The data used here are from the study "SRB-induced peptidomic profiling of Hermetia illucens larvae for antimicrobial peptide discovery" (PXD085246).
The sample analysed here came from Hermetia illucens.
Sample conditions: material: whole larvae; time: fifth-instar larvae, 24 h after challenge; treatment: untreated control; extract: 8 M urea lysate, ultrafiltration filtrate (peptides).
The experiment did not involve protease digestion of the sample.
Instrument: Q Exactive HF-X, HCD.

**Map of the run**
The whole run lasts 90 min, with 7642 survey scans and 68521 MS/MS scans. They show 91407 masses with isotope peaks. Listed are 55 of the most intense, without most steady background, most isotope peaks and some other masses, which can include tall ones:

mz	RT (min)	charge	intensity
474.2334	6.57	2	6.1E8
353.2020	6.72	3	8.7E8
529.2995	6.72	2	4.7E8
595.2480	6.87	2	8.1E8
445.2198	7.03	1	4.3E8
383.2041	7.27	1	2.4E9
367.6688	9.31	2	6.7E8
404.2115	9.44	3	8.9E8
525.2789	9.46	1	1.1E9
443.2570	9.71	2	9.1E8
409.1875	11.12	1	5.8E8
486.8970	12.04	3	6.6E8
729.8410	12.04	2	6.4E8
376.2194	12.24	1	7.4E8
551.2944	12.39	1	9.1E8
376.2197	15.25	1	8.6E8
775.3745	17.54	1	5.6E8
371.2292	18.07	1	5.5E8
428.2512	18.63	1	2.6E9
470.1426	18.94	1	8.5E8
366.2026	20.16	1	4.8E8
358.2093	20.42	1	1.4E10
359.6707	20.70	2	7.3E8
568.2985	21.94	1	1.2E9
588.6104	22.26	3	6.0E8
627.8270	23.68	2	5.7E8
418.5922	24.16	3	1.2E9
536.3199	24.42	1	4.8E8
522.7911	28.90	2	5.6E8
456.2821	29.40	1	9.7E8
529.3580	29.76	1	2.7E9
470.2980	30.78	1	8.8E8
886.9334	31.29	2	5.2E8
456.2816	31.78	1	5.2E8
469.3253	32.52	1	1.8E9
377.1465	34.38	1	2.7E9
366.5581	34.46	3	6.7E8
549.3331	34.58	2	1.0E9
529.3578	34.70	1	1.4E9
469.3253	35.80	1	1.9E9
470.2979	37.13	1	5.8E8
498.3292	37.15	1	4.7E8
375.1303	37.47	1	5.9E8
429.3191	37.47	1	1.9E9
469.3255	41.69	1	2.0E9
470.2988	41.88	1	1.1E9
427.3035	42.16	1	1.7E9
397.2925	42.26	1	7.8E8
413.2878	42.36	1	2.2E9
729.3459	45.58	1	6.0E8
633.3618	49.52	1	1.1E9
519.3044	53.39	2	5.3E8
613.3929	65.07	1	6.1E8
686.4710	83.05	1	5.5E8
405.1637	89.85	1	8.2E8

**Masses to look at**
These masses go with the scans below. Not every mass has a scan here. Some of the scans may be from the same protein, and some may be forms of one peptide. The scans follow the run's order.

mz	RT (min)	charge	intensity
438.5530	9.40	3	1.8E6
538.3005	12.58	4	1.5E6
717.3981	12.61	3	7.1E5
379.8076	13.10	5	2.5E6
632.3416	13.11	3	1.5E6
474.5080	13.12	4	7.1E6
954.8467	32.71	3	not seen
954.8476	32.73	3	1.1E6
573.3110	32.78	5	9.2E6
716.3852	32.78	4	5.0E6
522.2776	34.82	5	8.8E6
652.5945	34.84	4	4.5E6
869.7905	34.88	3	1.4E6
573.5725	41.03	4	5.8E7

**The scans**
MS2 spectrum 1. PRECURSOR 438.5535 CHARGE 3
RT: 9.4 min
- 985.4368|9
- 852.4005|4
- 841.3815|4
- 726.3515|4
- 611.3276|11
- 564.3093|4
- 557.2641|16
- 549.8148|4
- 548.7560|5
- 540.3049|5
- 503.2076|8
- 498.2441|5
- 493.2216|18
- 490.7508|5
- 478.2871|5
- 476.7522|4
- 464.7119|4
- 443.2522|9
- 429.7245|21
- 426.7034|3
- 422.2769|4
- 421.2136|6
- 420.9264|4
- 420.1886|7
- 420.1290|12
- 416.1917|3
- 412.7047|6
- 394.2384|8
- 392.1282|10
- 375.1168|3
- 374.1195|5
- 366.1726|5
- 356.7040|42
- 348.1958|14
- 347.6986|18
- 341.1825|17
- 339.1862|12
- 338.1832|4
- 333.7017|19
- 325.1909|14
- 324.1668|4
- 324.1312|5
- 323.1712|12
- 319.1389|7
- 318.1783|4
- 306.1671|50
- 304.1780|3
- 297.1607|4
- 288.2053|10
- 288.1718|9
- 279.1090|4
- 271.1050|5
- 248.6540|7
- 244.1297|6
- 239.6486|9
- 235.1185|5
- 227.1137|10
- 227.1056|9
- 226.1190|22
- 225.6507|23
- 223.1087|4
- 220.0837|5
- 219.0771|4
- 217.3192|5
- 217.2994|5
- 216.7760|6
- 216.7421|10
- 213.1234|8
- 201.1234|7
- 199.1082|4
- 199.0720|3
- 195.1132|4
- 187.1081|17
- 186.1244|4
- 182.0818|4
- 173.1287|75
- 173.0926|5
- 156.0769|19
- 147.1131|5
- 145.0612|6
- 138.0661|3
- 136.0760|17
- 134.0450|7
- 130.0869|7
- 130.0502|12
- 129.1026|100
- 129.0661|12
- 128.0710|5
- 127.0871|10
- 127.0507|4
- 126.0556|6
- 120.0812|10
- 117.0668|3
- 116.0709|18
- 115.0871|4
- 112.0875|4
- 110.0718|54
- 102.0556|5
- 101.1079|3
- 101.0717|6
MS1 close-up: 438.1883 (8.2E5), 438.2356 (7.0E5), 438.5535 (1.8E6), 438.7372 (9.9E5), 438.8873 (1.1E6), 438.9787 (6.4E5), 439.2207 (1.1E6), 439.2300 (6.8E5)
Peak labels:
mz,ion
173.13,a2
110.07,Imm-H
306.17,y5++
493.22,y9++
557.26,y10++
611.33,y5
985.44,y9
201.12,b2
134.05,y1
478.29,internal-IRAH
548.76,y10-NH3++
498.24,y4
324.13,y3-H2O
271.11,y2
297.16,y5-H2O++
112.09,Imm-R-NH3
841.38,y7
464.71,y8++
726.35,y6
127.05,y2-H2O++
101.11,Imm-K
375.12,internal-GSDD
Call: SLKGSDDIRAHD
Chance of being right: 0.99

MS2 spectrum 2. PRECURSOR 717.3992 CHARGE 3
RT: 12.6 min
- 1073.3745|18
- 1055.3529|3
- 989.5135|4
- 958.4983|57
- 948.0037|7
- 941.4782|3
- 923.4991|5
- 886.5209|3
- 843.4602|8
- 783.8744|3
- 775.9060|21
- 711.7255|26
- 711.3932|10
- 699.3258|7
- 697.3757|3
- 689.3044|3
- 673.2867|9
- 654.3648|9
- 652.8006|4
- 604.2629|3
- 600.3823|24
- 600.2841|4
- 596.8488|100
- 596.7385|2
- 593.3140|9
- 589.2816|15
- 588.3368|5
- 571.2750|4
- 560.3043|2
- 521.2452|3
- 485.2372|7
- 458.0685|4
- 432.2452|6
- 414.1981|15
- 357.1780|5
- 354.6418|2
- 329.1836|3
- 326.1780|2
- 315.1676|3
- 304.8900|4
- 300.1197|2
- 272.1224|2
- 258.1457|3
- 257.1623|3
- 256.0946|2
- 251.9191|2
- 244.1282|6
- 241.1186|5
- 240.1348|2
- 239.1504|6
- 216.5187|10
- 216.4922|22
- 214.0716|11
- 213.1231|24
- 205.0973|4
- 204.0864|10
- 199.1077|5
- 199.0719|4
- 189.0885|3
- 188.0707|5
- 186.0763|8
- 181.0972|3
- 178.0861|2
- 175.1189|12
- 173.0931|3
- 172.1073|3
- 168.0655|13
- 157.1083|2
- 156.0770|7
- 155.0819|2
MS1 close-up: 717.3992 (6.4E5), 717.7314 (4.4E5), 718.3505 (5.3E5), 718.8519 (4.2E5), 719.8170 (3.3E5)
Peak labels:
mz,ion
596.85,y10++
958.50,b9
711.73,precursor-NH3+++
600.38,y5
775.91,b14++
175.12,y1
711.39,precursor-H2O+++
654.36,y11++
843.46,b8
948.00,y17++
239.15,b2-NH3
588.34,y10-NH3++
923.50,y8
172.11,b3++
941.48,b9-NH3
300.12,internal-DSP
157.11,y1-H2O
326.18,b3-NH3
Call: VRSLKGSDDIRAHDSPKIR
Chance of being right: 0.90

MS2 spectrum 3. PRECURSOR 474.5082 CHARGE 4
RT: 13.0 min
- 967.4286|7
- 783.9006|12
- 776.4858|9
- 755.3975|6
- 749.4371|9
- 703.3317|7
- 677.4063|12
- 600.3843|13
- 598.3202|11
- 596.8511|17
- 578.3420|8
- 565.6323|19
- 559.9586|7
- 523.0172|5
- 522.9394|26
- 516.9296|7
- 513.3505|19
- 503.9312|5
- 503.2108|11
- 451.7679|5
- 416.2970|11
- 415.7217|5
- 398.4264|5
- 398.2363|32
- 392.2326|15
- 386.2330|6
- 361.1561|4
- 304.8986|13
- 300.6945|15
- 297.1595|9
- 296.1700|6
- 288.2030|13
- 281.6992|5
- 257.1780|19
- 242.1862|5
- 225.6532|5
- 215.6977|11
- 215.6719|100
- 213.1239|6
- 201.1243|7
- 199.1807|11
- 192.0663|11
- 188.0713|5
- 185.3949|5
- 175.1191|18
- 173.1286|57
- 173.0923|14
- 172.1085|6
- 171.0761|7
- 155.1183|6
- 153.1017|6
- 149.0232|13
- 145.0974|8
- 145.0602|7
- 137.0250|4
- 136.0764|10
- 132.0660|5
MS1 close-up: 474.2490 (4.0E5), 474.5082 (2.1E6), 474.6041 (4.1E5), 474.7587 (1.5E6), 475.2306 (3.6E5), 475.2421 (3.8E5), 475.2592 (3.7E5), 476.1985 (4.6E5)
Compared with scan 2, the neutral mass is about 255.17 Da lighter. Shared peaks include that scan's y1, y5 and y10++. Shifted by that mass: that scan's b9 to 703.33 (b7 here).
Peak labels:
mz,ion
173.13,a2
398.24,y10+++
522.94,y14+++
513.35,y4
565.63,y15+++
257.18,y4++
175.12,y1
596.85,y10++
300.69,y5++
600.38,y5
288.20,y2
783.90,y14++
416.30,y3
201.12,b2
145.06,internal-GS
703.33,b7
755.40,y13++
386.23,b4
242.19,internal-LK
503.93,y13+++
Call: SLKGSDDIRAHDSPKIR
Chance of being right: 0.99

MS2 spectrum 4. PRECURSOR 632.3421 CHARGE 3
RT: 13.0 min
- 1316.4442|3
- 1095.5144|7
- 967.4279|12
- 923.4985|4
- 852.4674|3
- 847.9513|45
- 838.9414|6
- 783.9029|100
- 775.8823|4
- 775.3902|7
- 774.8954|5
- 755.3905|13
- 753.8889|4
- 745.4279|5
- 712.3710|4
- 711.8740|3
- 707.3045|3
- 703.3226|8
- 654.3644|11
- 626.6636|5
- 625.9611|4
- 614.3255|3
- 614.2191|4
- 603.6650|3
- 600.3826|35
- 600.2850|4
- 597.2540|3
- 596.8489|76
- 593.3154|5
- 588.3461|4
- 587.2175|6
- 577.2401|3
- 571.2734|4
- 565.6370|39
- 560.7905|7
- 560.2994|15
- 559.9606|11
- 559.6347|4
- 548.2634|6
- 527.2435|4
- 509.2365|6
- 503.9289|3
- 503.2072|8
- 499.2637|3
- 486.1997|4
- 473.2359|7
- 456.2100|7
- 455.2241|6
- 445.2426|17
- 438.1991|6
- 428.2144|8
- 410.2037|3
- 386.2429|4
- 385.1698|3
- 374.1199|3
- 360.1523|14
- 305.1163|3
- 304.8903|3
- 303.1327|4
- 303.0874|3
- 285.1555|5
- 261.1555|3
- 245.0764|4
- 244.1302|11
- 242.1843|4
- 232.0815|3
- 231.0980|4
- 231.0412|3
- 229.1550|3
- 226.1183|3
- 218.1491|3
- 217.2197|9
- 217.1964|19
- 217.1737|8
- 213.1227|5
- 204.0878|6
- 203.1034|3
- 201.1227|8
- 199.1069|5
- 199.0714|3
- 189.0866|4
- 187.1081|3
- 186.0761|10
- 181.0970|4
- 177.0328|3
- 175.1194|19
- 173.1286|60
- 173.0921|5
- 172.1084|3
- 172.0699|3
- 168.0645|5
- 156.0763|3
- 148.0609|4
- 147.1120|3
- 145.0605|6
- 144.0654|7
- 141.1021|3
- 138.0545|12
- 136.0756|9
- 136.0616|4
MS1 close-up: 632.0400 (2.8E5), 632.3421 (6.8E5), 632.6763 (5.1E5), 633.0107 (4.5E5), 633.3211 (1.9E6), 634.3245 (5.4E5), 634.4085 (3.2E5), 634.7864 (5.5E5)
The same neutral mass as scan 3, at another charge and at about the same time. Shared peaks include that scan's b4, b7, y1, y5, y10++, y13++, y14++ and y15+++.
Peak labels:
mz,ion
783.90,y14++
596.85,y10++
173.13,a2
847.95,y15++
565.64,y15+++
600.38,y5
175.12,y1
755.39,y13++
654.36,y11++
201.12,b2
428.21,internal-DSPK
703.32,b7
775.39,y14-NH3++
838.94,y15-H2O++
145.06,internal-GS
774.90,y14-H2O++
626.66,precursor-NH3+++
242.18,internal-LK
712.37,y12++ M+1
571.27,b6-NH3
386.24,b4
923.50,y8
711.87,y12++
852.47,y7
Call: SLKGSDDIRAHDSPKIR
Chance of being right: 0.99

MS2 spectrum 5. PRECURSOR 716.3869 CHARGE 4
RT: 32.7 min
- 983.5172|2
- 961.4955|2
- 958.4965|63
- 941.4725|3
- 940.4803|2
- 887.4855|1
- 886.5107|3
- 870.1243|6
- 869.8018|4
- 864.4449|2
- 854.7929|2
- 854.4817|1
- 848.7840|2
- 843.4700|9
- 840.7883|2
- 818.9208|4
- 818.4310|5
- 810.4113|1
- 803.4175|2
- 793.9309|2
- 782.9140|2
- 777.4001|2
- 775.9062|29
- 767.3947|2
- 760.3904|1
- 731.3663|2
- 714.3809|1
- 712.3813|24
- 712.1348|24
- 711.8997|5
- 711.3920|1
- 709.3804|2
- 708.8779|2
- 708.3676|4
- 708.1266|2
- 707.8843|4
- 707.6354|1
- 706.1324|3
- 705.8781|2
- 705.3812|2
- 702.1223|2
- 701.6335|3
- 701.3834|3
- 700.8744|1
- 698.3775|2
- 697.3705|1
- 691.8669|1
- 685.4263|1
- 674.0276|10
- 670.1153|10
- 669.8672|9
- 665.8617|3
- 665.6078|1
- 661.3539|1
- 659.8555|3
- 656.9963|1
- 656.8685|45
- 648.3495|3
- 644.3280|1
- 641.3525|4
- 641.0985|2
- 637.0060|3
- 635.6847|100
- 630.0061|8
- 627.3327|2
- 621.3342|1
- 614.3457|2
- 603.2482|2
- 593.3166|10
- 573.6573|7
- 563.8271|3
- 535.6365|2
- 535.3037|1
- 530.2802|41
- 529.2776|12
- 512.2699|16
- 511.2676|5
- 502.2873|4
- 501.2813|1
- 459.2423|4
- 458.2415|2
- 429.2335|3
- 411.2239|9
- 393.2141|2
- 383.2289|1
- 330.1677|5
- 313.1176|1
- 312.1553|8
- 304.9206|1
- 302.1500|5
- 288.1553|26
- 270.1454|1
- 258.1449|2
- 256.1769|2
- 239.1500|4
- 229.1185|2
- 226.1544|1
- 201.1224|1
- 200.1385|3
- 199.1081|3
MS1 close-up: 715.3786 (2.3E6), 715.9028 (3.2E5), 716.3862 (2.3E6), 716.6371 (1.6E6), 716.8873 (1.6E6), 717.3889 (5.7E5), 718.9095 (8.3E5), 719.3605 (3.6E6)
Relative to scan 2, this peptide measures about 712.34 Da heavier. The peaks in common include that scan's b8, b9 and b14++.
Peak labels:
mz,ion
635.68,y15+++
958.50,b9
656.87,y10++
775.91,b14++
712.38,precursor-NH3++++ M+1
712.13,precursor-NH3++++
674.03,y16+++
843.47,b8
302.15,y2
818.43,y13++
869.80,y22+++
239.15,b2-NH3
641.35,b12-NH3++
941.47,b9-NH3
648.35,y10-NH3++
709.38,b13-H2O++
782.91,y12++
731.37,y5
767.39,b14-NH3++
614.35,b11++
256.18,b2
229.12,internal-DI
840.79,y21+++
940.48,b9-H2O
705.88,y11-NH3++
983.52,y7-NH3
705.38,y11-H2O++
711.39,b19+++
201.12,internal-SL
887.49,y14-H2O++
714.38,y11++
226.15,internal-PK
810.41,b15-H2O++
760.39,y19+++
644.33,y4
Call: VRSLKGSDDIRAHDSPKIRSWRPW
Chance of being right: 0.99

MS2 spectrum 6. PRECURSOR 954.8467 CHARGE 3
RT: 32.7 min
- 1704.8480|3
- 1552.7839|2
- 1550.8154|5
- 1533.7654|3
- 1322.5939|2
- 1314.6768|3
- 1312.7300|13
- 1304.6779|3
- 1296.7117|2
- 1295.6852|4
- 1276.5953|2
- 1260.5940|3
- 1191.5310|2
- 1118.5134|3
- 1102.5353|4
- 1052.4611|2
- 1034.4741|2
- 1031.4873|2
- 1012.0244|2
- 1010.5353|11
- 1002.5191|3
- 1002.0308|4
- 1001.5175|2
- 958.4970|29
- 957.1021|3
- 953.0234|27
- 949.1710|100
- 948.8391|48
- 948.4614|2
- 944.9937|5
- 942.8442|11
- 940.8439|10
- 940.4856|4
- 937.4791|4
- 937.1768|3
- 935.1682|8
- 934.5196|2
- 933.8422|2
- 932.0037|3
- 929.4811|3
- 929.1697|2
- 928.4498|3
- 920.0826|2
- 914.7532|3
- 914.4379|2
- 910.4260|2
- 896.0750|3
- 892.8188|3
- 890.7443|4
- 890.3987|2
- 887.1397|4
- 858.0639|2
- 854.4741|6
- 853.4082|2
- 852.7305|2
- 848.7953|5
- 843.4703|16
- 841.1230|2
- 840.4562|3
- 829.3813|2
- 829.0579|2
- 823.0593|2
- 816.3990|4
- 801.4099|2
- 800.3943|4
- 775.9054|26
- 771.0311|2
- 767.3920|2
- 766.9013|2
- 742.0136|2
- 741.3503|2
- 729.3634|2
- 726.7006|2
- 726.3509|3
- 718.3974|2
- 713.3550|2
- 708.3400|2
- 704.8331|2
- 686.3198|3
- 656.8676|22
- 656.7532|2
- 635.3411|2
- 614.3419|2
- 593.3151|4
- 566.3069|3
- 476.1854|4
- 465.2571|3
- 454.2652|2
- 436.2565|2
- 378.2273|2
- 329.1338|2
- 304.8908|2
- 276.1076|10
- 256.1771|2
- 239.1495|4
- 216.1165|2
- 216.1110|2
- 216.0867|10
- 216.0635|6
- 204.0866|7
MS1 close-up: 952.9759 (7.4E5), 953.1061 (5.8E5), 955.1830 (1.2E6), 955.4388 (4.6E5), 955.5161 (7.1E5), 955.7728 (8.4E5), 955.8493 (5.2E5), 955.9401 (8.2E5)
Same neutral mass as scan 5, at another charge and at about the same time. Recurring here: scan 5's b2, b8, b9, b11++, b14++ and y10++.
Peak labels:
mz,ion
949.17,precursor-NH3+++
948.84,precursor-H2O+++
958.50,b9
953.02,y15++
775.91,b14++
656.87,y10++
843.47,b8
1312.73,y10
1010.54,y16++
1550.82,b14
1002.03,y16-NH3++
239.15,b2-NH3
940.49,b9-H2O
1533.77,b14-NH3
932.00,b17++
713.36,y5-H2O
766.90,b14-H2O++
767.39,b14-NH3++
718.40,b13++
256.18,b2
614.34,b11++
Call: VRSLKGSDDIRAHDSPKIRSWRPW
Chance of being right: 0.90

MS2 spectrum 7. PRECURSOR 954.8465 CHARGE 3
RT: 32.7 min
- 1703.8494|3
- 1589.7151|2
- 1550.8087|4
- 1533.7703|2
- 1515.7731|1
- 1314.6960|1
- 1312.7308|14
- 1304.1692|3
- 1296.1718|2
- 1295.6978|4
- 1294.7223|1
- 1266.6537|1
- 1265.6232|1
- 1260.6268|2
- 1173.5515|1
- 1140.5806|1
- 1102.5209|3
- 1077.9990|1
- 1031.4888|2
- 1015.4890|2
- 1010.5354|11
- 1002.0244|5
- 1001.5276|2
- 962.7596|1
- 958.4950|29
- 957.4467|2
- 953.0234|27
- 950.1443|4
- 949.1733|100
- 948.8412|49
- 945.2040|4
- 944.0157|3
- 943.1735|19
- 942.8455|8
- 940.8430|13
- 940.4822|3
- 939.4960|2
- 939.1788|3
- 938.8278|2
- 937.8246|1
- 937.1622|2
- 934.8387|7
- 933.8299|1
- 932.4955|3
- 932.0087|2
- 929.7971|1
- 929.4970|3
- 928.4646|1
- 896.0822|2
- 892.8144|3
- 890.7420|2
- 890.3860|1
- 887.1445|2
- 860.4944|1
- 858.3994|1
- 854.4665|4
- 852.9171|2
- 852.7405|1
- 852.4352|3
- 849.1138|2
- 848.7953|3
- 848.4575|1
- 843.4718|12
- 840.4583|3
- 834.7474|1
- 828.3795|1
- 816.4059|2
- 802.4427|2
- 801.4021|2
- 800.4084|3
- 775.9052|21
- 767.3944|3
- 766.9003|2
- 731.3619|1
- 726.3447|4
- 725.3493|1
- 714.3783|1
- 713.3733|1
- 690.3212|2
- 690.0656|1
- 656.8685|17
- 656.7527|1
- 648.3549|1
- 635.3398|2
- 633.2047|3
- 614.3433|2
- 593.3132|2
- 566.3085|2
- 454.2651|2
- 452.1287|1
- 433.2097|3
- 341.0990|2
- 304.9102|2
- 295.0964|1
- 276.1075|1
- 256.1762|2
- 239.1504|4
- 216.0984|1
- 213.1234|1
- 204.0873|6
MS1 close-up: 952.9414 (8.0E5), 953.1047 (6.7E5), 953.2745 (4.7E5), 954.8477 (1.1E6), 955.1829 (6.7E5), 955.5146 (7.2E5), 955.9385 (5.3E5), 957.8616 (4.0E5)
Same precursor as scan 6 and at about the same time. Recurring here: that scan's b11++, b14, b14++, b17++, y10, y10++, y15++ and y16++.
Peak labels:
mz,ion
949.17,precursor-NH3+++
948.84,precursor-H2O+++
958.50,b9
953.02,y15++
775.91,b14++
656.87,y10++
1312.73,y10
843.47,b8
1010.54,y16++
1002.02,y16-NH3++
1295.70,y10-NH3
1550.81,b14
239.15,b2-NH3
767.39,b14-NH3++
1304.17,y22++
940.48,b9-H2O
944.02,y15-H2O++
766.90,b14-H2O++
1001.53,y16-H2O++
1533.77,b14-NH3
614.34,b11++
932.01,b17++
256.18,b2
1294.72,y10-H2O
714.38,y11++
731.36,y5
648.35,y10-NH3++
Call: VRSLKGSDDIRAHDSPKIRSWRPW
Chance of being right: 0.90

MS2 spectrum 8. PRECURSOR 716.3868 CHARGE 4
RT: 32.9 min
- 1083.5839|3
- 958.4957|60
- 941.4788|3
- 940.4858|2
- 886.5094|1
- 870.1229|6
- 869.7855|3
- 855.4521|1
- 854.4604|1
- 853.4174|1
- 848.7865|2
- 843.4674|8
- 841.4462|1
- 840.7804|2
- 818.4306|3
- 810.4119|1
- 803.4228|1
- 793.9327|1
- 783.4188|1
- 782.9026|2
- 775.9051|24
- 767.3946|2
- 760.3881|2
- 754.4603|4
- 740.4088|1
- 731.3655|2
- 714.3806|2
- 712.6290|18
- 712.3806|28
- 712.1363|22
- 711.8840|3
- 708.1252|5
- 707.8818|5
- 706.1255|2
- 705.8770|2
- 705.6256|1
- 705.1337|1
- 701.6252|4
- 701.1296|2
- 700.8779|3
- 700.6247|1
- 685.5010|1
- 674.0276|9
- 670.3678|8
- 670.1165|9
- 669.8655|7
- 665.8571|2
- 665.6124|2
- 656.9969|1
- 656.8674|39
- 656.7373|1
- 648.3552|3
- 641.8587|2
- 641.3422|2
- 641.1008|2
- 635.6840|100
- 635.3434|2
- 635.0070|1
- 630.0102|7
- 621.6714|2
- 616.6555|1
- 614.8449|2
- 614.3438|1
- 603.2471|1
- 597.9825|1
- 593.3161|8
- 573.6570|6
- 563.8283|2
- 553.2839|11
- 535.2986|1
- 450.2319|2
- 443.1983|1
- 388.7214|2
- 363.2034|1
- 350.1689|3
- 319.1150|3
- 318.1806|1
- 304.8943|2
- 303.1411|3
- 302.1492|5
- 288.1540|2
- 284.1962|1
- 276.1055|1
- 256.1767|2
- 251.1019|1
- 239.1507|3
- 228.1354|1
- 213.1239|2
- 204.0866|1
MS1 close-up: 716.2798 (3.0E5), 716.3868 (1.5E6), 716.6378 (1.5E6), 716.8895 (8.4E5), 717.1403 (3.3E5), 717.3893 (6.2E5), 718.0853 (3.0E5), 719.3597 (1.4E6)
Same neutral mass as scan 6, at another charge and at about the same time. The peaks in common include that scan's b2, b8, b9, b11++, b14++ and y10++.
Peak labels:
mz,ion
635.68,y15+++
958.50,b9
656.87,y10++
712.38,precursor-NH3++++ M+1
775.91,b14++
712.14,precursor-NH3++++
712.63,precursor-NH3++++ M+2
674.03,y16+++
843.47,b8
870.12,y22+++ M+1
302.15,y2
818.43,y13++
239.15,b2-NH3
648.36,y10-NH3++
711.88,precursor-H2O++++
941.48,b9-NH3
869.79,y22+++
256.18,b2
641.34,b12-NH3++
840.78,y21+++
767.39,b14-NH3++
731.37,y5
760.39,y19+++
940.49,b9-H2O
621.67,b17+++
714.38,y11++
782.90,y12++
705.88,y11-NH3++
614.84,b11++ M+1
810.41,b15-H2O++
614.34,b11++
854.46,b22+++
740.41,b20+++
597.98,y14+++
Call: VRSLKGSDDIRAHDSPKIRSWRPW
Chance of being right: 0.99

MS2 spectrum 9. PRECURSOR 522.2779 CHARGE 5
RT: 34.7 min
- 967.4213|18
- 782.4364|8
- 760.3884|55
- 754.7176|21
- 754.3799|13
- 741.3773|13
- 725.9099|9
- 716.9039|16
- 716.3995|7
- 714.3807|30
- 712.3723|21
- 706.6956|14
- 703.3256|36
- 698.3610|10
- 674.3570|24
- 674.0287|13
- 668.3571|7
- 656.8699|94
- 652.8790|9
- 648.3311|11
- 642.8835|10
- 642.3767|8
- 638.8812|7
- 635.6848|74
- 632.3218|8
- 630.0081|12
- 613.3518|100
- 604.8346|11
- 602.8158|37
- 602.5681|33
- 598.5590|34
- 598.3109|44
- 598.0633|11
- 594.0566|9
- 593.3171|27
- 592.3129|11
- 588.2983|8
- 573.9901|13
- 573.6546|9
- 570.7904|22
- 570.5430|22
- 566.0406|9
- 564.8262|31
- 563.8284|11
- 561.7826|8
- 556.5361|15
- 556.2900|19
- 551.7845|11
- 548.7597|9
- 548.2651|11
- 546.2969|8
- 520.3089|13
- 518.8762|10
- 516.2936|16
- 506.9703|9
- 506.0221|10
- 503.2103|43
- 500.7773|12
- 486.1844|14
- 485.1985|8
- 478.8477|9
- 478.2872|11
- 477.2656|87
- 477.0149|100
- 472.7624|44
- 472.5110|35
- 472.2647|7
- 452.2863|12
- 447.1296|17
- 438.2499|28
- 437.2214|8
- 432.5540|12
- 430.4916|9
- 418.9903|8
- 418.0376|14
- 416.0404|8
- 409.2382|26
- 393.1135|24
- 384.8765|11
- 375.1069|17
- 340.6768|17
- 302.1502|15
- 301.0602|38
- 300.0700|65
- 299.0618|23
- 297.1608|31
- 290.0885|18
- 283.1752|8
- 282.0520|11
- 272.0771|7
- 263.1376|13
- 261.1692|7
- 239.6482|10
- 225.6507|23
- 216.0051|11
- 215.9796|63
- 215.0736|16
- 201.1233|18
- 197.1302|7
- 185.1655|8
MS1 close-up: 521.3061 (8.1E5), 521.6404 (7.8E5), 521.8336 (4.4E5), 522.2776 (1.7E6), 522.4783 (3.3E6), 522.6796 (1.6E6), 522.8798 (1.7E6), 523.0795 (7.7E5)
Against scan 7, the neutral mass is about 255.16 Da lighter. Recurring here: scan 7's y10++ and y11++. Shifted by that mass, divided by the ion's charge: that scan's b8 to 588.30 (b6 here), b9 to 703.33 (b7 here), b14++ to 648.33 (b12++ here).
Peak labels:
mz,ion
613.35,y9++
656.87,y10++
635.68,y15+++
760.39,y19+++
703.33,b7
564.83,y8++
714.38,y11++
438.25,y10+++
409.24,y9+++
674.36,y16+++ M+1
712.37,y17+++
201.12,b2
302.15,y2
674.03,y16+++
741.38,y18+++
432.55,b12+++
500.78,y7++
478.29,internal-IRAH
648.33,b12++
604.83,y9-NH3++
518.88,precursor-NH3^5
588.30,b6
Call: SLKGSDDIRAHDSPKIRSWRPW
Chance of being right: 0.99

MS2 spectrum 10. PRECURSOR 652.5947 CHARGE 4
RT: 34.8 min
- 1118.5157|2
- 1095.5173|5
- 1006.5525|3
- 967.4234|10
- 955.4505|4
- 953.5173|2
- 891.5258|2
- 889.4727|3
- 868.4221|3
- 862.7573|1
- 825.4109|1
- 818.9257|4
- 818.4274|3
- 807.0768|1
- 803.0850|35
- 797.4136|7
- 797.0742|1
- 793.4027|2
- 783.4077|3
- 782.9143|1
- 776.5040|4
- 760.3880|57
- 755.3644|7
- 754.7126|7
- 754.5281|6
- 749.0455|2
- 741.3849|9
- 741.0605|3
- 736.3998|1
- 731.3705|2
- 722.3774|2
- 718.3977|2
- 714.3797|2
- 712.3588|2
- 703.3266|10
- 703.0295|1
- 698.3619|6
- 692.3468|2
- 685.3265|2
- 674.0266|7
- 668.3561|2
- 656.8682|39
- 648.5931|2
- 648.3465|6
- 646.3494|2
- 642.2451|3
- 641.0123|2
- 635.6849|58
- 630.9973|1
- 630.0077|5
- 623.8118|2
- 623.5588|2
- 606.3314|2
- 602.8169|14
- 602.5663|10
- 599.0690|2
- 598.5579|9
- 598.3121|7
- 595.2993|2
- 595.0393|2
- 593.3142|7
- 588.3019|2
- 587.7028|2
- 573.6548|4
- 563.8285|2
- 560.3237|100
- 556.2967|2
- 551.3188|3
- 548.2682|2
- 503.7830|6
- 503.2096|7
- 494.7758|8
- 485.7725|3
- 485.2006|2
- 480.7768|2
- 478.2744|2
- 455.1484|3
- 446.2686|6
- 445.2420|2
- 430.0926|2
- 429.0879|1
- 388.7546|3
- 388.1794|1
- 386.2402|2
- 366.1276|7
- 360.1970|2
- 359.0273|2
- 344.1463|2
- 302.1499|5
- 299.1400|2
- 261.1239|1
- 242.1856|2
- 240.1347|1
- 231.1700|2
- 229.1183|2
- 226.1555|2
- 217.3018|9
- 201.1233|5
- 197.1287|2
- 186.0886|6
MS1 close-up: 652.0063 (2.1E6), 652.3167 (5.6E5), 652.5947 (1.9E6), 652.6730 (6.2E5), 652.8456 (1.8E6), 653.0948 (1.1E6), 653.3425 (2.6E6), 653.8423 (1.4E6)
The same neutral mass as scan 9, at another charge and at about the same time. Recurring here: scan 9's b7, y2, y10++, y11++, y15+++, y16+++, y18+++ and y19+++.
Peak labels:
mz,ion
635.68,y15+++
760.39,y19+++
656.87,y10++
803.09,y20+++
602.82,y20++++ M+1
602.57,y20++++
703.33,b7
741.38,y18+++
674.03,y16+++
302.15,y2
201.12,b2
818.93,y13++ M+1
818.43,y13++
714.38,y11++
588.30,b6
344.15,internal-DDI
731.37,y5
386.24,b4
782.91,y12++
Call: SLKGSDDIRAHDSPKIRSWRPW
Chance of being right: 0.99

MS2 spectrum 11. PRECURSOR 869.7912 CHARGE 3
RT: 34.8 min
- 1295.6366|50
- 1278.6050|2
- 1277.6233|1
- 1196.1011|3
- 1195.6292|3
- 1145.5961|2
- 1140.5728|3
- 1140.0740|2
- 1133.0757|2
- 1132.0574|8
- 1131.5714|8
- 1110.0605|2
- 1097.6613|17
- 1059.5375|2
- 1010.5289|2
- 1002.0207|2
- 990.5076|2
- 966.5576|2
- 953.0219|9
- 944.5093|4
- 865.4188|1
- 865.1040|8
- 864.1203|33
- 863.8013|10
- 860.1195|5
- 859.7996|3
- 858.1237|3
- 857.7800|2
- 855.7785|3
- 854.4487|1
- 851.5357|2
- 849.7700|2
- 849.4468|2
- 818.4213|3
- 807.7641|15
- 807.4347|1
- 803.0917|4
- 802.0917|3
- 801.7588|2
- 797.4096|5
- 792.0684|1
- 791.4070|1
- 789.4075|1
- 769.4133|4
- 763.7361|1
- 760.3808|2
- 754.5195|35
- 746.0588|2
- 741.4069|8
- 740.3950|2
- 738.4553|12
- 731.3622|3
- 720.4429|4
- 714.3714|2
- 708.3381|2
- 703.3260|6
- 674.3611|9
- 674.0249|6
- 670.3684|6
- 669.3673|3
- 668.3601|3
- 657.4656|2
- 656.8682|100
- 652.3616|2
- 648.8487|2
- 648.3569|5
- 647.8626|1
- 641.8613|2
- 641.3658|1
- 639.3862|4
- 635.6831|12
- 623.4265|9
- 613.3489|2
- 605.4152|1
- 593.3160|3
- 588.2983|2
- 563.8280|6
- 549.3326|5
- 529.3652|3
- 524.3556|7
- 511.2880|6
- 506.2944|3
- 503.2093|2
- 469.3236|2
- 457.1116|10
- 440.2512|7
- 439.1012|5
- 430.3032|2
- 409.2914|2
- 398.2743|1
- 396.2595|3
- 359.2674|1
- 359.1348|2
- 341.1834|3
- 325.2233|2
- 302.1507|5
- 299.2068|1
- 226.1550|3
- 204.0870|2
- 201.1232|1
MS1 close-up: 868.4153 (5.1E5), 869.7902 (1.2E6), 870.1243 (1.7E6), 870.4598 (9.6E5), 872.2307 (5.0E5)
Same neutral mass as scan 9, at another charge and at about the same time. Shared peaks include scan 9's b2, b6, b7, y2, y9++, y10++, y11++ and y19+++.
Peak labels:
mz,ion
656.87,y10++
1295.64,b12
864.12,precursor-NH3+++
953.02,y15++
1131.57,y19-NH3++
703.33,b7
648.36,y10-NH3++
302.15,y2
944.51,y15-NH3++
226.16,internal-PK
1140.57,y19++ M+1
818.42,y13++
731.36,y5
760.38,y19+++
1002.02,y16-NH3++
613.35,y9++
1010.53,y16++
714.37,y11++
588.30,b6
1278.61,b12-NH3
1059.54,y17-NH3++
1140.07,y19++
1277.62,b12-H2O
299.21,internal-LKG
647.86,y10-H2O++
201.12,b2
Call: SLKGSDDIRAHDSPKIRSWRPW
Chance of being right: 0.90

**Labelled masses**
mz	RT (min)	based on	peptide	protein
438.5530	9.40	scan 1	SLKGSDDIRAHD	Myofilin (A0A7R8V4S6)
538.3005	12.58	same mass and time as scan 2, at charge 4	VRSLKGSDDIRAHDSPKIR	Myofilin (A0A7R8V4S6)
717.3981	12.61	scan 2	VRSLKGSDDIRAHDSPKIR	Myofilin (A0A7R8V4S6)
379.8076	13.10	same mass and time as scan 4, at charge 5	SLKGSDDIRAHDSPKIR	Myofilin (A0A7R8V4S6)
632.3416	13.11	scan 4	SLKGSDDIRAHDSPKIR	Myofilin (A0A7R8V4S6)
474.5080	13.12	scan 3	SLKGSDDIRAHDSPKIR	Myofilin (A0A7R8V4S6)
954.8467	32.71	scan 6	VRSLKGSDDIRAHDSPKIRSWRPW	Myofilin (A0A7R8V4S6)
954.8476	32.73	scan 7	VRSLKGSDDIRAHDSPKIRSWRPW	Myofilin (A0A7R8V4S6)
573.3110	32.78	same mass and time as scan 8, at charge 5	VRSLKGSDDIRAHDSPKIRSWRPW	Myofilin (A0A7R8V4S6)
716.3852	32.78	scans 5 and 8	VRSLKGSDDIRAHDSPKIRSWRPW	Myofilin (A0A7R8V4S6)
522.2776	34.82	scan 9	SLKGSDDIRAHDSPKIRSWRPW	Myofilin (A0A7R8V4S6)
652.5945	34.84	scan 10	SLKGSDDIRAHDSPKIRSWRPW	Myofilin (A0A7R8V4S6)
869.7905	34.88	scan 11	SLKGSDDIRAHDSPKIRSWRPW	Myofilin (A0A7R8V4S6)
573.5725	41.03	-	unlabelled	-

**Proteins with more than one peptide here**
- Scans 1, 2, 3, 4, 5, 6, 7, 8, 9, 10 and 11: 5 peptides of Myofilin (HERILL_LOCUS15006, A0A7R8V4S6). These scans cover residues 26-49 of its 345 residues.